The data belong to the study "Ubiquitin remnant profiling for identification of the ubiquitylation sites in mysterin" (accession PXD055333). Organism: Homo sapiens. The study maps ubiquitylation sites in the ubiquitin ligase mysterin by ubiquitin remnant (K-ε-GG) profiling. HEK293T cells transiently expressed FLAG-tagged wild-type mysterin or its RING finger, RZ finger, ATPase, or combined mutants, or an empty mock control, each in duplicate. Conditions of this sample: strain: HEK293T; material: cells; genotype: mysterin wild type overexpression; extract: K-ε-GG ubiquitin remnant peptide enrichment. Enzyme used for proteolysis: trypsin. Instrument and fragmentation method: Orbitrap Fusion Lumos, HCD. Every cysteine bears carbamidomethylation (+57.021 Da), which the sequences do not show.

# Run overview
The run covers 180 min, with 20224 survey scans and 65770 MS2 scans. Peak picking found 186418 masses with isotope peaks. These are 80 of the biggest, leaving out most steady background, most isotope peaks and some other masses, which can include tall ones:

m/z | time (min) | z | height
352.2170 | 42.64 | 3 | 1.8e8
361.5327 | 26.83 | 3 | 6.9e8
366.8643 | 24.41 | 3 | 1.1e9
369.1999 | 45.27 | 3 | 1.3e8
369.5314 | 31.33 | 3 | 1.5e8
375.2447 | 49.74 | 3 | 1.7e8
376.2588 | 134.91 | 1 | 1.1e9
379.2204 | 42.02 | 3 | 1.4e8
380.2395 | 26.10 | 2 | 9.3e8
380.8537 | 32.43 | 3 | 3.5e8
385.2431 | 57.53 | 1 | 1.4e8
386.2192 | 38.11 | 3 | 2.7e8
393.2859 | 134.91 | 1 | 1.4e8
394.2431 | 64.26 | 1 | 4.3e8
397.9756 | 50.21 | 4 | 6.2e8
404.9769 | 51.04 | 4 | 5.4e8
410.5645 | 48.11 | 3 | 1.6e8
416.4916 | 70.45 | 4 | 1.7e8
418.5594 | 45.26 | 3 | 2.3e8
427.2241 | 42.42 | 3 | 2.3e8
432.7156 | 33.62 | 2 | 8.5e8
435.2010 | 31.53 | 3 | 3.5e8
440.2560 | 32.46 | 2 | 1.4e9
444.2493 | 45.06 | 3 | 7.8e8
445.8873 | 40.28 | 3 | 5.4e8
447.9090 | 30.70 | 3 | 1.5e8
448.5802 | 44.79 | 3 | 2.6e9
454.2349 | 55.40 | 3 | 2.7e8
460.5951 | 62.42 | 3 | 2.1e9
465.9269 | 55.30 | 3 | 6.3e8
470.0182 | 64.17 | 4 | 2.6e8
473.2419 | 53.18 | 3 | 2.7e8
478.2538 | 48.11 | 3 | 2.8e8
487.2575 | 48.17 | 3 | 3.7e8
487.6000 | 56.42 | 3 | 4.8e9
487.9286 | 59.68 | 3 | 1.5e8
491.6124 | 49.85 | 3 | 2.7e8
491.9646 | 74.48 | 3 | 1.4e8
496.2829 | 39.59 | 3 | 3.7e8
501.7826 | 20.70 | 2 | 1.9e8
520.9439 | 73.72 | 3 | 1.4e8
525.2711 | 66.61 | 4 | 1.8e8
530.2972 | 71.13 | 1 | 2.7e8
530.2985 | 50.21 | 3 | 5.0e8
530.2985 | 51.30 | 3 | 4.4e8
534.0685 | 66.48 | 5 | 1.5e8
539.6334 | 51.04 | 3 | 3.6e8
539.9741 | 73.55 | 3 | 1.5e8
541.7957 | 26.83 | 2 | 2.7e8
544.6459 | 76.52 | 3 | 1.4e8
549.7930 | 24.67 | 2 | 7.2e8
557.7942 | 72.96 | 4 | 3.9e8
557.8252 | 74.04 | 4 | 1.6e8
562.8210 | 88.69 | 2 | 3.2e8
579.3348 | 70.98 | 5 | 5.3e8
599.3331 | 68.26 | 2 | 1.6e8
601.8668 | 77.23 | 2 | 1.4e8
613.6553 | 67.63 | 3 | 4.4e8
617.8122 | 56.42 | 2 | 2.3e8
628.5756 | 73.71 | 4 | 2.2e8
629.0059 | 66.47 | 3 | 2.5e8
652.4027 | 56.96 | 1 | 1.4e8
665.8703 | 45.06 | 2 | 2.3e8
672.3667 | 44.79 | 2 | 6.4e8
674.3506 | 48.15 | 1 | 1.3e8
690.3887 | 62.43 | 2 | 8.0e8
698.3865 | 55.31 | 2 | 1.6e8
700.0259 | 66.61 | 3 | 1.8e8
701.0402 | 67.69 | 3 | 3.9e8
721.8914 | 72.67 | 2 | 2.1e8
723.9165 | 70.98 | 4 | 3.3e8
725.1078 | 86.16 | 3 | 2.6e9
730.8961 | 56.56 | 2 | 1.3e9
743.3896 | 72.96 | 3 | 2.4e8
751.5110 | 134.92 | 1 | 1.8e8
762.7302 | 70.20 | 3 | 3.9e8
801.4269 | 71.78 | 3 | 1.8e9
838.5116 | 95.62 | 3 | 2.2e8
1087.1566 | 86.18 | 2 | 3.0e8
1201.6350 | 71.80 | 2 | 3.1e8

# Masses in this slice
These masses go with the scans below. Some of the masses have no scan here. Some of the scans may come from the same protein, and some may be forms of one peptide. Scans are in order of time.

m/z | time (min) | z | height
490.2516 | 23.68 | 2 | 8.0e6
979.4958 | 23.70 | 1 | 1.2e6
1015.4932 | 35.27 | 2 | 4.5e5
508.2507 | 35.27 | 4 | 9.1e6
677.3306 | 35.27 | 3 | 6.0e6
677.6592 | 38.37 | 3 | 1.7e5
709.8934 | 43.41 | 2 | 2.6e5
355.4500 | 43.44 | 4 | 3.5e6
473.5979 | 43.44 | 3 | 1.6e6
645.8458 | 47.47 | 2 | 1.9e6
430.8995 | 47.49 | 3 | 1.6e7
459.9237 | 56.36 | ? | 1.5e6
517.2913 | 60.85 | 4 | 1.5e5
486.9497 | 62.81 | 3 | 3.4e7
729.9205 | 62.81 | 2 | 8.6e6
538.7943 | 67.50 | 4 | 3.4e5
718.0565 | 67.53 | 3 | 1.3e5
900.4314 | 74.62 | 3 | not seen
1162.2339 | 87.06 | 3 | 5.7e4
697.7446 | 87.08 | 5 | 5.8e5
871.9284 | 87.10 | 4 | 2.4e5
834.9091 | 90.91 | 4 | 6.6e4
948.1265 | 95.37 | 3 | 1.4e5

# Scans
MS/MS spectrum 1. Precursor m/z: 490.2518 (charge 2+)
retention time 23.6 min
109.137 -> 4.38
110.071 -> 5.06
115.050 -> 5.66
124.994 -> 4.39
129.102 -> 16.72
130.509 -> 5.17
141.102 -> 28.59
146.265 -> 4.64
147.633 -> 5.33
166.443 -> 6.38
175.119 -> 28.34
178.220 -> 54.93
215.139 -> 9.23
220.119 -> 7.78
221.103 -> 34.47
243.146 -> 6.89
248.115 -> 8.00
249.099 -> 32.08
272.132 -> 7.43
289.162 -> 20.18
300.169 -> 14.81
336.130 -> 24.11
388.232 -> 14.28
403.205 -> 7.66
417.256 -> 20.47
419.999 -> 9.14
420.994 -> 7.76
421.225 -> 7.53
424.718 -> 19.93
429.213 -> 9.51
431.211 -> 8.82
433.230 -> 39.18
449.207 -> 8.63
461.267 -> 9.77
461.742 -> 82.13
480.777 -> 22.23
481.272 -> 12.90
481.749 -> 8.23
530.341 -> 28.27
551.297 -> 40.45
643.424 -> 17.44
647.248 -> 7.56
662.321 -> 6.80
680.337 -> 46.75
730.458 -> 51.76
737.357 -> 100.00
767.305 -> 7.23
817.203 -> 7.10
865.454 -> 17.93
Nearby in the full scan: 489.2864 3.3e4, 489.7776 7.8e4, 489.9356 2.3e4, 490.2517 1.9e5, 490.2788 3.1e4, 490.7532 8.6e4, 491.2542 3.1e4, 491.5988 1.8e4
Fragment annotation: y1 175.119 | y2-NH3 272.132 | y2 289.162 | b2 300.169 | y3 388.232 | b3 429.213 | GEYV internal 449.207 | y4 551.297 | y5-H2O 662.321 | y5 680.337 | y6 737.357
Likeliest peptide: K[GG]GEYVNR
Estimated probability: 99%

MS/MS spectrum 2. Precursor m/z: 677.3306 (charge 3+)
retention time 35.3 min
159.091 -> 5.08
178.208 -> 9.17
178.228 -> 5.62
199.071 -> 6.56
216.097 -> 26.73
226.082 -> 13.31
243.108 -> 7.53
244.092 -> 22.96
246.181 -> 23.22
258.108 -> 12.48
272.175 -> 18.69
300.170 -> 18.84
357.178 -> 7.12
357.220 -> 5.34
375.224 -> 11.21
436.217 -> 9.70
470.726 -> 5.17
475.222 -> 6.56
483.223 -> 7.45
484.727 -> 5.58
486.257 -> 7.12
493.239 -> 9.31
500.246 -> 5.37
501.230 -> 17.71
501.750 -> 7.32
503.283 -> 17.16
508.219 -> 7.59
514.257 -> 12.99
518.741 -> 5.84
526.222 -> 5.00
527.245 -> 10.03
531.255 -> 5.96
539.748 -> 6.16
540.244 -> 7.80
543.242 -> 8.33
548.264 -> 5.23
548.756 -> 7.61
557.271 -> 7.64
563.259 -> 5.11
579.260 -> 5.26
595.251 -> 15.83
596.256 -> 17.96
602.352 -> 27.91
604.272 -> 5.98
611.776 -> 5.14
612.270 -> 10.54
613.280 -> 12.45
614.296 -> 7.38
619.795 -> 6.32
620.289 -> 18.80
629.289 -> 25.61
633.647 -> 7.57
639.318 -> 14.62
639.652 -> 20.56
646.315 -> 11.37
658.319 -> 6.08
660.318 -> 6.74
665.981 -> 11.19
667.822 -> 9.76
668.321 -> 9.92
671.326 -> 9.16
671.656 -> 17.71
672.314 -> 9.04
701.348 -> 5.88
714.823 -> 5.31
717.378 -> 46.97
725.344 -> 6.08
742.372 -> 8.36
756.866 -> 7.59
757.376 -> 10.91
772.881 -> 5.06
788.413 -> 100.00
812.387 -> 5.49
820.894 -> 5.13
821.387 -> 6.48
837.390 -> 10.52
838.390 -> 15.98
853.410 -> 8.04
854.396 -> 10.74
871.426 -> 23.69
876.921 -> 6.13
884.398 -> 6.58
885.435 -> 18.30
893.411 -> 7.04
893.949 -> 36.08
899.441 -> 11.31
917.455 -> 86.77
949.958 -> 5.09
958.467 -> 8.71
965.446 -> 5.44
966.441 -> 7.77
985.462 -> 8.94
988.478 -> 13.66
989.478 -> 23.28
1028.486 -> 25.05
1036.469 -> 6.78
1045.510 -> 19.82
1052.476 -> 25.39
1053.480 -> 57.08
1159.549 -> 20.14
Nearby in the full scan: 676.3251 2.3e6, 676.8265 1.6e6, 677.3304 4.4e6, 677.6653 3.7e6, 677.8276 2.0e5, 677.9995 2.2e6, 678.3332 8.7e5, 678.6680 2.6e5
Fragment annotation: a2 216.097 | b2-H2O 226.082 | NQ internal 243.108 | b2 244.092 | y2 246.181 | EQ internal 258.108 | VQE internal 357.178 | y3 375.224 | b6 2+ 436.217 | b4-H2O 483.223 | b7-NH3 2+ 484.727 | y4-NH3 486.257 | b7 2+ 493.239 | EQK[GG] internal 500.246 | b4 501.230 | y4 503.283 | y9-H2O 2+ 514.257 | b8-H2O 2+ 548.264 | b8-NH3 2+ 548.756 | b8 2+ 557.271 | y5 602.352 | b9-NH3 2+ 613.280 | b5 629.289 | y15 3+ 639.318 | y15 3+ M+1 639.652 | p-H2O 3+ 671.326 | p-NH3 3+ 671.656 | y11 2+ 701.348 | b11 2+ 714.823 | y6 717.378 | y12-NH3 2+ 756.866 | y7 788.413 | y13-H2O 2+ 820.894 | y13-NH3 2+ 821.387 | b6-H2O 853.410 | b6-NH3 854.396 | b6 871.426 | b14-NH3 2+ 884.398 | y14-NH3 2+ 885.435 | y14 2+ 893.949 | y8-H2O 899.441 | y8 917.455 | y15-NH3 2+ 949.958 | y15 2+ 958.467 | b7 985.462 | y9-NH3 1028.486 | y9 1045.510 | y10 1159.549
Likeliest peptide: NEKEQK[GG]NQEADVQEVK
Estimated probability: 99%

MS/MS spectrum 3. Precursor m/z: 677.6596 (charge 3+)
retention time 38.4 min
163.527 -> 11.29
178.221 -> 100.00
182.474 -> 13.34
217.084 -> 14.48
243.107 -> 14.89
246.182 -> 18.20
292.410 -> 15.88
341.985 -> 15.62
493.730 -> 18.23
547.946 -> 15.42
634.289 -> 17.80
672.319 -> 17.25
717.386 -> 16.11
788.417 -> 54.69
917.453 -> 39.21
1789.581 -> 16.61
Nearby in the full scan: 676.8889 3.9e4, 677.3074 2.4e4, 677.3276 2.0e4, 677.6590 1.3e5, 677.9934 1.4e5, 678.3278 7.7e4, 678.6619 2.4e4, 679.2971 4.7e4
Fragment annotation: a2 217.084 | NQ internal 243.107 | y2 246.182 | b7 2+ 493.730 | y6 717.386 | y7 788.417 | y8 917.453
Likeliest peptide: N[Deamidated]EK[GG]EQKNQEADVQEVK
Estimated probability: 50%
Not ruled out: NEK[GG]EQKN[Deamidated]QEADVQEVK (confidence 15%); NEK[GG]EQ[Deamidated]KNQEADVQEVK (confidence 5%)

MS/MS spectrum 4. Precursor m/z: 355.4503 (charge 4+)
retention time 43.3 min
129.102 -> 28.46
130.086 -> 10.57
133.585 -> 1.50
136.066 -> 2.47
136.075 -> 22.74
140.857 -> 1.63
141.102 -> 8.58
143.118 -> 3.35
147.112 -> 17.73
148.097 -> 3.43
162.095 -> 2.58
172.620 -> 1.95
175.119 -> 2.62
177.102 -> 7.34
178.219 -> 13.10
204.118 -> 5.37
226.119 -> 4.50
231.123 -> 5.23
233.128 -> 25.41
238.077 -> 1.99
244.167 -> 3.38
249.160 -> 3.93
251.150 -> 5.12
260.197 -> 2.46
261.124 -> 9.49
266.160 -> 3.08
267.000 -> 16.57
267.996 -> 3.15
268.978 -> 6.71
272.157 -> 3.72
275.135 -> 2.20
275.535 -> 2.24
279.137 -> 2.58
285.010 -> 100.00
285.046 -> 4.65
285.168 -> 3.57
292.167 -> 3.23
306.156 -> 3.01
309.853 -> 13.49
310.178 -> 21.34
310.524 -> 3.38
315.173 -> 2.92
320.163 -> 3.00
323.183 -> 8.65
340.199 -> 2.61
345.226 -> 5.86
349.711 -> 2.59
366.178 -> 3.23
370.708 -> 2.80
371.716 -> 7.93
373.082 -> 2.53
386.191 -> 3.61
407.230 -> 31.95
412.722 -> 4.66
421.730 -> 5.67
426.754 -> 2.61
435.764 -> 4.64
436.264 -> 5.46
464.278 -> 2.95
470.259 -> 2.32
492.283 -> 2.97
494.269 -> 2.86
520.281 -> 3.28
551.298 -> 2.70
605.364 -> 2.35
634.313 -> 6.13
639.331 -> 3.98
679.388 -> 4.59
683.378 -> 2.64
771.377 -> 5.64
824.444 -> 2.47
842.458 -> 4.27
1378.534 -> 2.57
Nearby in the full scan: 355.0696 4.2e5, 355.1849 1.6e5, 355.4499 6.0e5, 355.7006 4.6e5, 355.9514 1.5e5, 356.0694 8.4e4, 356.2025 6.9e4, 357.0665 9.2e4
Fragment annotation: y1-H2O 129.102 | y1-NH3 130.086 | b2 2+ 133.585 | immonium Y 136.075 | y1 147.112 | y3 2+ 204.118 | b2 266.160 | y2-H2O 292.167 | y2 310.178 | HLD internal 366.178 | y3 407.230 | b4 494.269 | y5 683.378
Likeliest peptide: KHLDK[GG]YIPYK
Estimated probability: 95%

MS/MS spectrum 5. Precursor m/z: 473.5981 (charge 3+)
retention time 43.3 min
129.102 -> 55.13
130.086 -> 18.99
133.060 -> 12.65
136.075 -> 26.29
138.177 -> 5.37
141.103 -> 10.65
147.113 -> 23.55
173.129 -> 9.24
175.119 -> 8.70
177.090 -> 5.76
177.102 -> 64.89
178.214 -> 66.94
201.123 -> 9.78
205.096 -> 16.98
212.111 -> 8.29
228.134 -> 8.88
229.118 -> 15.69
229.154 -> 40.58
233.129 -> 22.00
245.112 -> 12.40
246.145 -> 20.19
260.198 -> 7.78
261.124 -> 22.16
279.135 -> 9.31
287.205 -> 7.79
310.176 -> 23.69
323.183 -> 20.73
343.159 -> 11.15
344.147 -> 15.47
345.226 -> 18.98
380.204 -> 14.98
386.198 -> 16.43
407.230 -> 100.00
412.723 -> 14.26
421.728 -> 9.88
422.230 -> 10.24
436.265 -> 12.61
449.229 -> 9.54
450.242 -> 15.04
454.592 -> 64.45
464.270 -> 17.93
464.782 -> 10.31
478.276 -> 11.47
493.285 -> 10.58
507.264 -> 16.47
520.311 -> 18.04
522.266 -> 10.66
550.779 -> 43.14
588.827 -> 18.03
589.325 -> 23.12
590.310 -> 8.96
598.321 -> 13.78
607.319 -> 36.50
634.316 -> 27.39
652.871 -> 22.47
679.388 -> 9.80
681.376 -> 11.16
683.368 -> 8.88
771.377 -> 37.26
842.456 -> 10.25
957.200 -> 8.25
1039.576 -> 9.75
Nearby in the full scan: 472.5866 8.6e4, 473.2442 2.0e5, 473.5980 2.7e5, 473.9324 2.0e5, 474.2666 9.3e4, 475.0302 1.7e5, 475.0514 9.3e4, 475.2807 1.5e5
Same neutral mass as scan 4, at another charge and at about the same time. A modification may sit on another residue here, which would move the fragments between the two sites. Recurring here: scan 4's y1, y2, y3 and y5.
Fragment annotation: y1-H2O 129.102 | y1-NH3 130.086 | immonium Y 136.075 | y1 147.113 | y2 310.176 | b2 380.204 | y3 407.230 | b6 2+ 450.242 | b3 493.285 | y4 520.311 | y9 2+ 588.827 | y9 2+ M+1 589.325 | b4-H2O 590.310 | y5 683.368 | y8 1039.576
Likeliest peptide: K[GG]HLDKYIPYK
Estimated probability: 99%

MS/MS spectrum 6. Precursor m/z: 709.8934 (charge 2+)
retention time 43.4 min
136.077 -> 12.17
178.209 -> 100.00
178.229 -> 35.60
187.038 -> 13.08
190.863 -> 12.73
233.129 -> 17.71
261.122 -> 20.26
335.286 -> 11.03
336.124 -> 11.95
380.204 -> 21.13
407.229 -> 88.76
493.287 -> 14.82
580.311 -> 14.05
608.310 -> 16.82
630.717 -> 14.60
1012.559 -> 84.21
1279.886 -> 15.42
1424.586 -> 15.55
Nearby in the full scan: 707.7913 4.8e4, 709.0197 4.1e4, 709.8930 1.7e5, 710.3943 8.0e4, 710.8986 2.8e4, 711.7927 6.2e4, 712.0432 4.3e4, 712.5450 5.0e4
The same neutral mass as scan 5, at another charge and at about the same time. Shared peaks include scan 5's b2, b3 and y3.
Fragment annotation: immonium Y 136.077 | PY-CO internal 233.129 | PY internal 261.122 | b2 380.204 | y3 407.229 | b3 493.287 | y9-NH3 2+ 580.311 | b4 608.310 | b7 1012.559
Likeliest peptide: K[GG]HLDKYIPYK
Estimated probability: 90%

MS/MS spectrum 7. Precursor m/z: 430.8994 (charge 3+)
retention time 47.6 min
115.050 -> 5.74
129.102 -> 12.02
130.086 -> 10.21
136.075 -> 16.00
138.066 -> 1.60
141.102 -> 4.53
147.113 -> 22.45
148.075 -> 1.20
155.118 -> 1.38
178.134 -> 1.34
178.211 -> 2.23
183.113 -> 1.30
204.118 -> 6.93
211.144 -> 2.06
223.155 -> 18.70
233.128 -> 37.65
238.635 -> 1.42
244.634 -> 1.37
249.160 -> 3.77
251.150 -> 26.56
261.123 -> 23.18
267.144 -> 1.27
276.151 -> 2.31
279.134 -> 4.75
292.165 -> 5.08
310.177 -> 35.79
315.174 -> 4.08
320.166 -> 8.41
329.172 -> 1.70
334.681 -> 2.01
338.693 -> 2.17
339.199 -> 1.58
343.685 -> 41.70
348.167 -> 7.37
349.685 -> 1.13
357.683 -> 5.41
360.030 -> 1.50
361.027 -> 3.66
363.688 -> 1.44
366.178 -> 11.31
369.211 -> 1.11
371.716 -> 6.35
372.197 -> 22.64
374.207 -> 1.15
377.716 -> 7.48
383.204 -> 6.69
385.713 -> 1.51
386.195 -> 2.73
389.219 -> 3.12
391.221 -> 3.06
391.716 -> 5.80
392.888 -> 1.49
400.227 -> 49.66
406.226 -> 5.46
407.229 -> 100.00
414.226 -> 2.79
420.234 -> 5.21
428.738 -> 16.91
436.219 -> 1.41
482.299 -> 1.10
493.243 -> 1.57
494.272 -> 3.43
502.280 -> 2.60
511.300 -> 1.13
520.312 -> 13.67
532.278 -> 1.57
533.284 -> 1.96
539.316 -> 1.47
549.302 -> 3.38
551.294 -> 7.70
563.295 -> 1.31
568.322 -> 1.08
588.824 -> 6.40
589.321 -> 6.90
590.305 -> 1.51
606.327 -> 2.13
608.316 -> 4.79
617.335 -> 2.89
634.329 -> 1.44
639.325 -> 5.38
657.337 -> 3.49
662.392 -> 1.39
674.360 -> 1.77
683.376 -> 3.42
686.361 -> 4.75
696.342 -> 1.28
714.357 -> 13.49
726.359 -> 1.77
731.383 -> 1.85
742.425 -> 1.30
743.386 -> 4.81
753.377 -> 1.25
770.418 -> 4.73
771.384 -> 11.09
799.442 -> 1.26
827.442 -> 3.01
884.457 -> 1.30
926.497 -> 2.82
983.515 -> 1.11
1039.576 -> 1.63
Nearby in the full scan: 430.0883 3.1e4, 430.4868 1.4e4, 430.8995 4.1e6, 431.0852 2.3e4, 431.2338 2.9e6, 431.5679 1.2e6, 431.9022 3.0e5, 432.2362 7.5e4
Relative to scan 4, the neutral mass is about 128.10 Da lighter. Shared peaks include that scan's y1, y2, y3, y3 2+ and y5. Shifted by that mass: scan 4's b4 to 366.178 (b3 here).
Fragment annotation: y1-H2O 129.102 | y1-NH3 130.086 | immonium Y 136.075 | y1 147.113 | y3 2+ 204.118 | IP internal 211.144 | a2 223.155 | PY-CO internal 233.128 | b2 251.150 | PY internal 261.123 | y2-H2O 292.165 | y2 310.177 | b3-H2O 348.167 | b3 366.178 | YIP internal 374.207 | b5 2+ 386.195 | y3-H2O 389.219 | y3 407.229 | y4 520.312 | b4-H2O 590.305 | b4 608.316 | y5 683.376 | a5 743.386 | b5 771.384 | b6 884.457
Likeliest peptide: HLDK[GG]YIPYK
Estimated probability: 99%

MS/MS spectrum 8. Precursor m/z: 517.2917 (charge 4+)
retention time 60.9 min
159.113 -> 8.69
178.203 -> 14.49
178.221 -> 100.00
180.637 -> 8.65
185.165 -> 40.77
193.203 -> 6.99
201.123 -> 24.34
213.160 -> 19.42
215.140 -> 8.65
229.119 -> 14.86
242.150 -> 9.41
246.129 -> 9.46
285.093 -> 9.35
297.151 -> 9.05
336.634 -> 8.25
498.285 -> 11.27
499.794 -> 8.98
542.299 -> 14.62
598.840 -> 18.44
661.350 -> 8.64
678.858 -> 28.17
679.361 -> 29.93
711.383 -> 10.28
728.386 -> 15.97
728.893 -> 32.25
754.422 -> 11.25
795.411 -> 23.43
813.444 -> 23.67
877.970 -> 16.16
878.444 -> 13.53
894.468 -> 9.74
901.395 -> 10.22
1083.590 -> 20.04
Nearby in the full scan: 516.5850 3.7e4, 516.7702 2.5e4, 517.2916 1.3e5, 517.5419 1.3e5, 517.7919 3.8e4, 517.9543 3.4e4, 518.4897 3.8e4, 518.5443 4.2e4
Fragment annotation: a2 185.165 | b2 213.160 | y7 2+ 542.299 | y8 2+ 598.840 | y9 2+ 678.858 | y9 2+ M+1 679.361 | y10 2+ 728.386 | y5 754.422 | y12 2+ 813.444 | y13 2+ 877.970 | y7 1083.590
Likeliest peptide: VLVEGIVCISK[GG]K[GG]HLDK
Estimated probability: 75%
Not ruled out: VLVEGIVCISK[GG]KHLDK[GG] (confidence 10%)
The doubt is over which residue is modified.

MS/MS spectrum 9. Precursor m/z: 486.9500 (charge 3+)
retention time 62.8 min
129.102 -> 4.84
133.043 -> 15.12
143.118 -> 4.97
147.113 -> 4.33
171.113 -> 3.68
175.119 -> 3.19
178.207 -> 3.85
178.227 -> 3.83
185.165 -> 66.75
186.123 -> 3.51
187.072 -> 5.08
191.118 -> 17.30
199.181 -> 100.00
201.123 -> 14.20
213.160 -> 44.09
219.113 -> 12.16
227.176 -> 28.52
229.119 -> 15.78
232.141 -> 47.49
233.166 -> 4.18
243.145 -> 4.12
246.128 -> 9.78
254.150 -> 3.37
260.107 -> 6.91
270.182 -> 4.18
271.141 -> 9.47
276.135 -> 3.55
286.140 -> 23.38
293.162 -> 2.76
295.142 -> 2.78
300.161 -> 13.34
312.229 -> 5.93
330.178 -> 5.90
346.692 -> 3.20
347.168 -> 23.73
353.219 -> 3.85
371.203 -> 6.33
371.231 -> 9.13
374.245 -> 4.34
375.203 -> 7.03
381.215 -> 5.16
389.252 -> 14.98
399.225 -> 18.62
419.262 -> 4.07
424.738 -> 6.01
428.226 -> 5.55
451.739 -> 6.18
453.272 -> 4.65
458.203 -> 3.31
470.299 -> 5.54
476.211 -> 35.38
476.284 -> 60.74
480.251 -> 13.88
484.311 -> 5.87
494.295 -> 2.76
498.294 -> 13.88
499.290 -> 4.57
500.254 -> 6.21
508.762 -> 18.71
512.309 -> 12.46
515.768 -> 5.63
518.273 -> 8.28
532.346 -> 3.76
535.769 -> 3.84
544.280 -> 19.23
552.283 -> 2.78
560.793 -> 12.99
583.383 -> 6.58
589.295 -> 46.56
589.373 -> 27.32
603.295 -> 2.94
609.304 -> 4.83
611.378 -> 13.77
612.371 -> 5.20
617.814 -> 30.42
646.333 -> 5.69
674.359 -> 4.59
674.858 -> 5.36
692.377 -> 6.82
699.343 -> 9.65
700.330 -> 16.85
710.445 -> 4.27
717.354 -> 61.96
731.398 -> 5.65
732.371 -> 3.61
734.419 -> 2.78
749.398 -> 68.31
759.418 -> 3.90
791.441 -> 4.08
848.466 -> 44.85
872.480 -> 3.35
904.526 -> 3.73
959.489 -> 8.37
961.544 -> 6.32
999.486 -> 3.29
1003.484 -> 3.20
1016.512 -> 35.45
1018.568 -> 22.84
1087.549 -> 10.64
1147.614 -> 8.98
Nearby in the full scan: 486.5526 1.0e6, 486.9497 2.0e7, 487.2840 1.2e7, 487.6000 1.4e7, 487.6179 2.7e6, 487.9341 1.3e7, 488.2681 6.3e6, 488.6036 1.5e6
Fragment annotation: y1-H2O 129.102 | immonium C(cam) 133.043 | y1 147.113 | a2 185.165 | b2 213.160 | GIV internal 270.182 | VEG internal 286.140 | b3 312.229 | y5 2+ 375.203 | y2 389.252 | LVEG internal 399.225 | y6 2+ 424.738 | a5 470.299 | y3 476.284 | b5 498.294 | a6 583.383 | y4 589.373 | CISK[GG] internal 603.295 | b6 611.378 | b7 710.445 | y5-NH3 732.371 | y5 749.398 | y6 848.466 | y7 961.544 | y8 1018.568 | y9 1147.614
Likeliest peptide: VLVEGIVCISK[GG]K
Estimated probability: 99%

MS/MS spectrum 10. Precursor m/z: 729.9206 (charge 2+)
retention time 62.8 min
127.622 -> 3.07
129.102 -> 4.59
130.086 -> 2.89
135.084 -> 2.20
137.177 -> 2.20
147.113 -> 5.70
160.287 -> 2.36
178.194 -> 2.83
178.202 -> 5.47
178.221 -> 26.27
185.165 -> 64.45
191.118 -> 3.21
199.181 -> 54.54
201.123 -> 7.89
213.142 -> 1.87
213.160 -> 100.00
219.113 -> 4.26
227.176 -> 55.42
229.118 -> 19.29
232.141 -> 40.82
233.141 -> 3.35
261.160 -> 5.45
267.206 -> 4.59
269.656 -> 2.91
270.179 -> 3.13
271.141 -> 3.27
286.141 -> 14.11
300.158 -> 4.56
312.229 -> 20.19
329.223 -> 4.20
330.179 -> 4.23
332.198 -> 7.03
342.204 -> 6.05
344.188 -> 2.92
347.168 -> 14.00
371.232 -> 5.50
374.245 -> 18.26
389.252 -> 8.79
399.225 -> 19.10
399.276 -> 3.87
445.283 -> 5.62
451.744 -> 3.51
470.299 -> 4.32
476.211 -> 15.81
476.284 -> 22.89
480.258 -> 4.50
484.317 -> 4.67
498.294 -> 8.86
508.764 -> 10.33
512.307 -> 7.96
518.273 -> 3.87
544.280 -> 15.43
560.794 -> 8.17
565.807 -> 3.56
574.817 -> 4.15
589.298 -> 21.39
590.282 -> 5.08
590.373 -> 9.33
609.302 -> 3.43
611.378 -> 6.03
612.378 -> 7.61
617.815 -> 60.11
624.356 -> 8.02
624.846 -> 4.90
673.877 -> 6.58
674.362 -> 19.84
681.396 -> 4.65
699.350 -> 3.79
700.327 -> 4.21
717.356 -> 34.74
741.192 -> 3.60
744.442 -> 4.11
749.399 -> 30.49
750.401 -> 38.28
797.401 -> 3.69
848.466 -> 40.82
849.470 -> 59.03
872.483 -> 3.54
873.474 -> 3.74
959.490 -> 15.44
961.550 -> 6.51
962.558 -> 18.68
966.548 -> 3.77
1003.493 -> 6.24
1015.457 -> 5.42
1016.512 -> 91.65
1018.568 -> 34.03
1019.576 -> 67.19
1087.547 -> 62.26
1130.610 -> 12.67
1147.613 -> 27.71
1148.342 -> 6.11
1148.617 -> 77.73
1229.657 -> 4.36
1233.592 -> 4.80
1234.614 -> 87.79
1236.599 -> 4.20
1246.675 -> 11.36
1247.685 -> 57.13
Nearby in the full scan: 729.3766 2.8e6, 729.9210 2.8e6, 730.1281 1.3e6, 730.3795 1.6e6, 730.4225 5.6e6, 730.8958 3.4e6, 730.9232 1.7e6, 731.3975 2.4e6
Same neutral mass as scan 9, in a different charge state and at about the same time. Recurring here: scan 9's y1, y2, y3, y5, y6, y7, y8 and y9.
Fragment annotation: y1-H2O 129.102 | y1-NH3 130.086 | y1 147.113 | a2 185.165 | b2 213.160 | VEG internal 286.141 | EGI internal 300.158 | b3 312.229 | LVE internal 342.204 | y2 389.252 | LVEG internal 399.225 | a5 470.299 | y3 476.284 | b5 498.294 | y9-NH3 2+ 565.807 | b6 611.378 | y5 749.399 | y6 848.466 | y7 961.550 | y8 1018.568 | y9 1147.613 | y10-NH3 1229.657 | y10 1246.675
Likeliest peptide: VLVEGIVCISK[GG]K
Estimated probability: 99%

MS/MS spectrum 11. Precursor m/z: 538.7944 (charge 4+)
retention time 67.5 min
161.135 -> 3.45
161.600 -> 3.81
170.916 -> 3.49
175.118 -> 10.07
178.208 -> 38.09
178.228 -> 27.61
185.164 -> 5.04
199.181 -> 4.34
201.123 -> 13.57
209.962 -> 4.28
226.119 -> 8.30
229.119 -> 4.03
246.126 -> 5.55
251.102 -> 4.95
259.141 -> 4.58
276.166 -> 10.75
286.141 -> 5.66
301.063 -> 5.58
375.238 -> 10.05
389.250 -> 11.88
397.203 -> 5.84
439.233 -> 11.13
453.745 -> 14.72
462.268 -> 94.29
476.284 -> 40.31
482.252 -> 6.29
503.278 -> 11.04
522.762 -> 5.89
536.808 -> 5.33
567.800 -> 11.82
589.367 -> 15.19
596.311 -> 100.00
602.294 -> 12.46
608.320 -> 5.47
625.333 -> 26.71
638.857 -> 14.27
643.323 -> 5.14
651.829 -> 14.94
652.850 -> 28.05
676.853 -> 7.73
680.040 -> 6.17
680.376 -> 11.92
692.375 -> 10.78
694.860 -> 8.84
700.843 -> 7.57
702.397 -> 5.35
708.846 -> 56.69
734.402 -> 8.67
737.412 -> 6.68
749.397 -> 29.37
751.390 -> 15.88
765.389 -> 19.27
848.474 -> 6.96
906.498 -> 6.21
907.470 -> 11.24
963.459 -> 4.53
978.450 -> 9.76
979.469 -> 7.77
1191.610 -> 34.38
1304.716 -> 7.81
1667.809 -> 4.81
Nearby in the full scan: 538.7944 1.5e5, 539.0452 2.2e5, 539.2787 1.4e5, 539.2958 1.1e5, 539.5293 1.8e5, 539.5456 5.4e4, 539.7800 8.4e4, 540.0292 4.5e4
Compared with scan 9, this peptide measures about 693.32 Da heavier. Shared peaks include scan 9's y2, y3, y4, y5 and y6. Shifted by that mass: scan 9's b5 to 1191.610 (b11 here), b6 to 1304.716 (b12 here).
Fragment annotation: a2 201.123 | b2 229.119 | b3 286.141 | y2 389.250 | b7 2+ 397.203 | b8 2+ 453.745 | y3 476.284 | b9 2+ 503.278 | b10 2+ 567.800 | y4 589.367 | b11 2+ 596.311 | b12 2+ 652.850 | b13 2+ 702.397 | y5 749.397 | y6 848.474 | b11 1191.610 | b12 1304.716
Likeliest peptide: DLGHDRVLVEGIVCISK[GG]K
Estimated probability: 98%

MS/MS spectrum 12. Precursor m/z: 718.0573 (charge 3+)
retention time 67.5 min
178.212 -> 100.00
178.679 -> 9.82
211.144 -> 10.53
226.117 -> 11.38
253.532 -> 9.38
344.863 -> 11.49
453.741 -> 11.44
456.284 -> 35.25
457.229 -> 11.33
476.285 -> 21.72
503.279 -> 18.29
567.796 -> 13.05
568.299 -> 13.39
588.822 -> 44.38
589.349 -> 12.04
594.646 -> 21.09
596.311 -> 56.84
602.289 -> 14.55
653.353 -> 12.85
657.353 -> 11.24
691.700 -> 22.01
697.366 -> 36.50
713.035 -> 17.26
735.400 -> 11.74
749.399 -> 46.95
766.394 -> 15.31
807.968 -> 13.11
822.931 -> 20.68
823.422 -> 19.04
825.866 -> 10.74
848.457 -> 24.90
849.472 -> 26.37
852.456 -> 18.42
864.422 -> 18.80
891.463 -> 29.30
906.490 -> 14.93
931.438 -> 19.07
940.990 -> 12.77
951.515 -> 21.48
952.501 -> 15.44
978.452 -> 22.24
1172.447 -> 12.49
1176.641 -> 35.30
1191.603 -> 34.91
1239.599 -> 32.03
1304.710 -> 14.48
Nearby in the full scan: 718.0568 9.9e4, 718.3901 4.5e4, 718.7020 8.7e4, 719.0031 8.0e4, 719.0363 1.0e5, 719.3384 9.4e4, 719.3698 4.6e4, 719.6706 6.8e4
The same neutral mass as scan 11, in a different charge state and at about the same time. The peaks in common include that scan's b9 2+, b10 2+, b11, b11 2+, b12, y3, y5 and y6.
Fragment annotation: b8 2+ 453.741 | y3 476.285 | b9 2+ 503.279 | b10 2+ 567.796 | b10 2+ M+1 568.299 | b11 2+ 596.311 | y5 749.399 | y13 2+ 807.968 | y6 848.457 | b8 906.490 | b11 1191.603 | b12 1304.710
Likeliest peptide: DLGHDRVLVEGIVCISK[GG]K
Estimated probability: 70%
Not ruled out: DLGHDRVLVEGIVCISKK[GG] (confidence 20%)
The doubt is over which residue is modified.

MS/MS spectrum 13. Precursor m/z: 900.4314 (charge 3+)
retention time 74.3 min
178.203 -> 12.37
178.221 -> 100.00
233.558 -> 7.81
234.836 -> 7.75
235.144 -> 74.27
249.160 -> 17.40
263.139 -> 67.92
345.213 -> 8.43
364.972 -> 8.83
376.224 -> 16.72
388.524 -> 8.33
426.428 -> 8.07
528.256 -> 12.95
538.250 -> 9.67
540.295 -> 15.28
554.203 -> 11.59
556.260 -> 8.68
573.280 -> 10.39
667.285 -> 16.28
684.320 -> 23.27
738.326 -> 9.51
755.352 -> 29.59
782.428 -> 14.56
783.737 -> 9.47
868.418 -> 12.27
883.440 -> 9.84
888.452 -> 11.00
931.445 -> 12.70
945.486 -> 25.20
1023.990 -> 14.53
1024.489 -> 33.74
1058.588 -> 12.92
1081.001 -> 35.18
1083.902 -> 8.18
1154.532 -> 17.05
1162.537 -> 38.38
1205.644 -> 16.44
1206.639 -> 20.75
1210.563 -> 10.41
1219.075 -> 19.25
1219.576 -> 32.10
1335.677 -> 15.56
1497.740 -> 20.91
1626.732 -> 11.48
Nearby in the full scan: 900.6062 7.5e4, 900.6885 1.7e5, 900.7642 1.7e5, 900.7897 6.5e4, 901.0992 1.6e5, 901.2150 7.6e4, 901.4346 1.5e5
Fragment annotation: a2 235.144 | b2 263.139 | b3 376.224 | y4 540.295 | y5 782.428 | y6 945.486 | y15 2+ 1023.990 | y15 2+ M+1 1024.489 | y7 1058.588 | y16 2+ 1081.001 | y17 2+ 1162.537 | y8 1205.644 | y8 M+1 1206.639 | y18-NH3 2+ 1210.563 | y18 2+ 1219.075 | y18 2+ M+1 1219.576 | y10 1497.740
Likeliest peptide: YVIYNGESFEYEFIYK[GG]HQQK
Estimated probability: 98%

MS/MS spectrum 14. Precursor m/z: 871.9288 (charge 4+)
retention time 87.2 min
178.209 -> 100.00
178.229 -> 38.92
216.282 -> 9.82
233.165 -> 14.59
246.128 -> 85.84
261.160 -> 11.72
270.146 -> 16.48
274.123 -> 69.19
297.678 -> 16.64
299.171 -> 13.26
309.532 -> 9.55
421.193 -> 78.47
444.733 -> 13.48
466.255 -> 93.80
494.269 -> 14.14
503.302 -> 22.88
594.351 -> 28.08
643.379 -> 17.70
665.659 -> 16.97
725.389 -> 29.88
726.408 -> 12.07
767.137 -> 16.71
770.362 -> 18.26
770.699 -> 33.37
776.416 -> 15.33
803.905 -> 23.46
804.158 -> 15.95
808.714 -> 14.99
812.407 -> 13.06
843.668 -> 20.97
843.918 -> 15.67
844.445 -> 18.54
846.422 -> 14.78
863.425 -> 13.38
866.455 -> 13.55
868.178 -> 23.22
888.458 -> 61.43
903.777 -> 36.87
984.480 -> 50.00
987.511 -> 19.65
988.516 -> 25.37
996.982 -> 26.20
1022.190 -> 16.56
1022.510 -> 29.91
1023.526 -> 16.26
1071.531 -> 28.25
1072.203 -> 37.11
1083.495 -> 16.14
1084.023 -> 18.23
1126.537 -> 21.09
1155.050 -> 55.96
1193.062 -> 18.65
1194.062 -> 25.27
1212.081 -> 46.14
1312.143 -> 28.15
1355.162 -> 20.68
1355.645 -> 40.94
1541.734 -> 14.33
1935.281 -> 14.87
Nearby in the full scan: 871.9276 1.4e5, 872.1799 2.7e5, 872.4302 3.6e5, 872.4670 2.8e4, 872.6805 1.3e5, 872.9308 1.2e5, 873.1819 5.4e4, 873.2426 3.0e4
Fragment annotation: LF-CO internal 233.165 | a2 246.128 | LF internal 261.160 | b2 274.123 | y5 2+ 297.678 | b3 421.193 | y7 2+ 444.733 | y4 466.255 | y8 2+ 494.269 | FIK[GG] internal 503.302 | y5 594.351 | y6 725.389 | y19 3+ 770.362 | y19 3+ M+1 770.699 | b5 776.416 | b6-NH3 846.422 | y7 888.458 | y23 3+ 903.777 | y24 3+ 984.480 | y8 987.511 | y15 2+ 996.982 | y25 3+ 1022.190 | y18 2+ 1126.537 | y19 2+ 1155.050 | b19 2+ 1193.062 | y23 2+ 1355.162 | y12 1541.734
Likeliest peptide: CLFIK[GG]SSLLGSGDWHQYYDIVYMKPHGR
Estimated probability: 99%

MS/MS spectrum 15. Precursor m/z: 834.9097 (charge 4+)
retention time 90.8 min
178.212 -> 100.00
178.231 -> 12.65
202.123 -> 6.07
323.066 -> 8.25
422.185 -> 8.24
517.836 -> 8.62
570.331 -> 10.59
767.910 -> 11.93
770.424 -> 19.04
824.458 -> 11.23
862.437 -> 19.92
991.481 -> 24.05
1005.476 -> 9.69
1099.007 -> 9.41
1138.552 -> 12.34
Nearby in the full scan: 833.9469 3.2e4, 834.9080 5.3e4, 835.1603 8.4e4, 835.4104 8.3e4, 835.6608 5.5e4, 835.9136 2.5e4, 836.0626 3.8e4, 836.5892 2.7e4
Fragment annotation: y4 570.331 | b11 2+ 767.910 | b6 770.424 | b12 2+ 824.458 | y6 862.437 | y7 991.481 | y8 1138.552
Likeliest peptide: HLDKYIPYK[GG]YVIYN[Deamidated]GESFEYEFIYK
Estimated probability: 90%

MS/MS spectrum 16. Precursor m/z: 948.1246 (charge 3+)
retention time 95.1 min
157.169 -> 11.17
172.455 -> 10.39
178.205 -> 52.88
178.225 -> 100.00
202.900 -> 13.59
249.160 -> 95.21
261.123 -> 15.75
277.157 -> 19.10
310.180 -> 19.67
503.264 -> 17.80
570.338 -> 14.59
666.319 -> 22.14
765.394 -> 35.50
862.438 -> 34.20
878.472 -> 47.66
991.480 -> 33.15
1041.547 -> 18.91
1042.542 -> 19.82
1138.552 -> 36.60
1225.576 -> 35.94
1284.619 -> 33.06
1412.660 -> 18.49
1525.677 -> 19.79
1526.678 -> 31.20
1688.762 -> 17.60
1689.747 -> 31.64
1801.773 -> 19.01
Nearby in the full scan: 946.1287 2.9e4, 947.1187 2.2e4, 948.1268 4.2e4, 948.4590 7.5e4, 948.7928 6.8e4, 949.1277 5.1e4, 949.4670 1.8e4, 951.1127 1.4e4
Compared with scan 15, this peptide measures about 494.26 Da lighter. Shared peaks include that scan's y4, y6, y7 and y8.
Fragment annotation: a2 249.160 | PY internal 261.123 | b2 277.157 | y2 310.180 | PYK[GG] internal 503.264 | y4 570.338 | PYK[GG]YV internal 765.394 | y6 862.438 | y7 991.480 | b7 1041.547 | b7 M+1 1042.542 | y8 1138.552 | y9 1225.576 | y12 1525.677 | y12 M+1 1526.678 | y13 1688.762
Likeliest peptide: YIPYK[GG]YVIYNGESFEYEFIYK
Estimated probability: 99%

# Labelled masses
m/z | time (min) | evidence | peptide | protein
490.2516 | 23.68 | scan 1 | K[GG]GEYVNR | RNF213
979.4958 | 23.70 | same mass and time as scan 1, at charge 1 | K[GG]GEYVNR | RNF213
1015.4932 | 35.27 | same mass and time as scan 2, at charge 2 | NEKEQK[GG]NQEADVQEVK | RNF213
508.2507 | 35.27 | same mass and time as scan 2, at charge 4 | NEKEQK[GG]NQEADVQEVK | RNF213
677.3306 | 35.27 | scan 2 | NEKEQK[GG]NQEADVQEVK | RNF213
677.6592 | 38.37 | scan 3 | N[Deamidated]EK[GG]EQKNQEADVQEVK (only a guess) | RNF213, if the peptide is right
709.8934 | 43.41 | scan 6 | K[GG]HLDKYIPYK | RNF213
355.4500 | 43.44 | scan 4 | KHLDK[GG]YIPYK | RNF213
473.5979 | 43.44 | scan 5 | K[GG]HLDKYIPYK | RNF213
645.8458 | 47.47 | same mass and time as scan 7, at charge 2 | HLDK[GG]YIPYK | RNF213
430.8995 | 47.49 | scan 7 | HLDK[GG]YIPYK | RNF213
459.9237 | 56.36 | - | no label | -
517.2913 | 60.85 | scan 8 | VLVEGIVCISK[GG]K[GG]HLDK (site uncertain) | RNF213
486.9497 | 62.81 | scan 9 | VLVEGIVCISK[GG]K | RNF213
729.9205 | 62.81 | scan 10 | VLVEGIVCISK[GG]K | RNF213
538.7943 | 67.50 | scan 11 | DLGHDRVLVEGIVCISK[GG]K | RNF213
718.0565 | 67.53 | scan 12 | DLGHDRVLVEGIVCISK[GG]K (site uncertain) | RNF213
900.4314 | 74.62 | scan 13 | YVIYNGESFEYEFIYK[GG]HQQK | RNF213
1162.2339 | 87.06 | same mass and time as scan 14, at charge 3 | CLFIK[GG]SSLLGSGDWHQYYDIVYMKPHGR | RNF213
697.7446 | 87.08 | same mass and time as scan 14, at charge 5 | CLFIK[GG]SSLLGSGDWHQYYDIVYMKPHGR | RNF213
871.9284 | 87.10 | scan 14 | CLFIK[GG]SSLLGSGDWHQYYDIVYMKPHGR | RNF213
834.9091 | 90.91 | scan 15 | HLDKYIPYK[GG]YVIYN[Deamidated]GESFEYEFIYK | RNF213
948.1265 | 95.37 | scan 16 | YIPYK[GG]YVIYNGESFEYEFIYK | RNF213

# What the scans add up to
- Scans 1, 2, 4, 5, 6, 7, 8, 9, 10, 11, 12, 13, 14, 15 and 16: 11 peptides of E3 ubiquitin-protein ligase RNF213 (RNF213, Q63HN8). These scans cover residues 354-369 and 425-506 of its 5207 residues. Scan 3 may belong here too.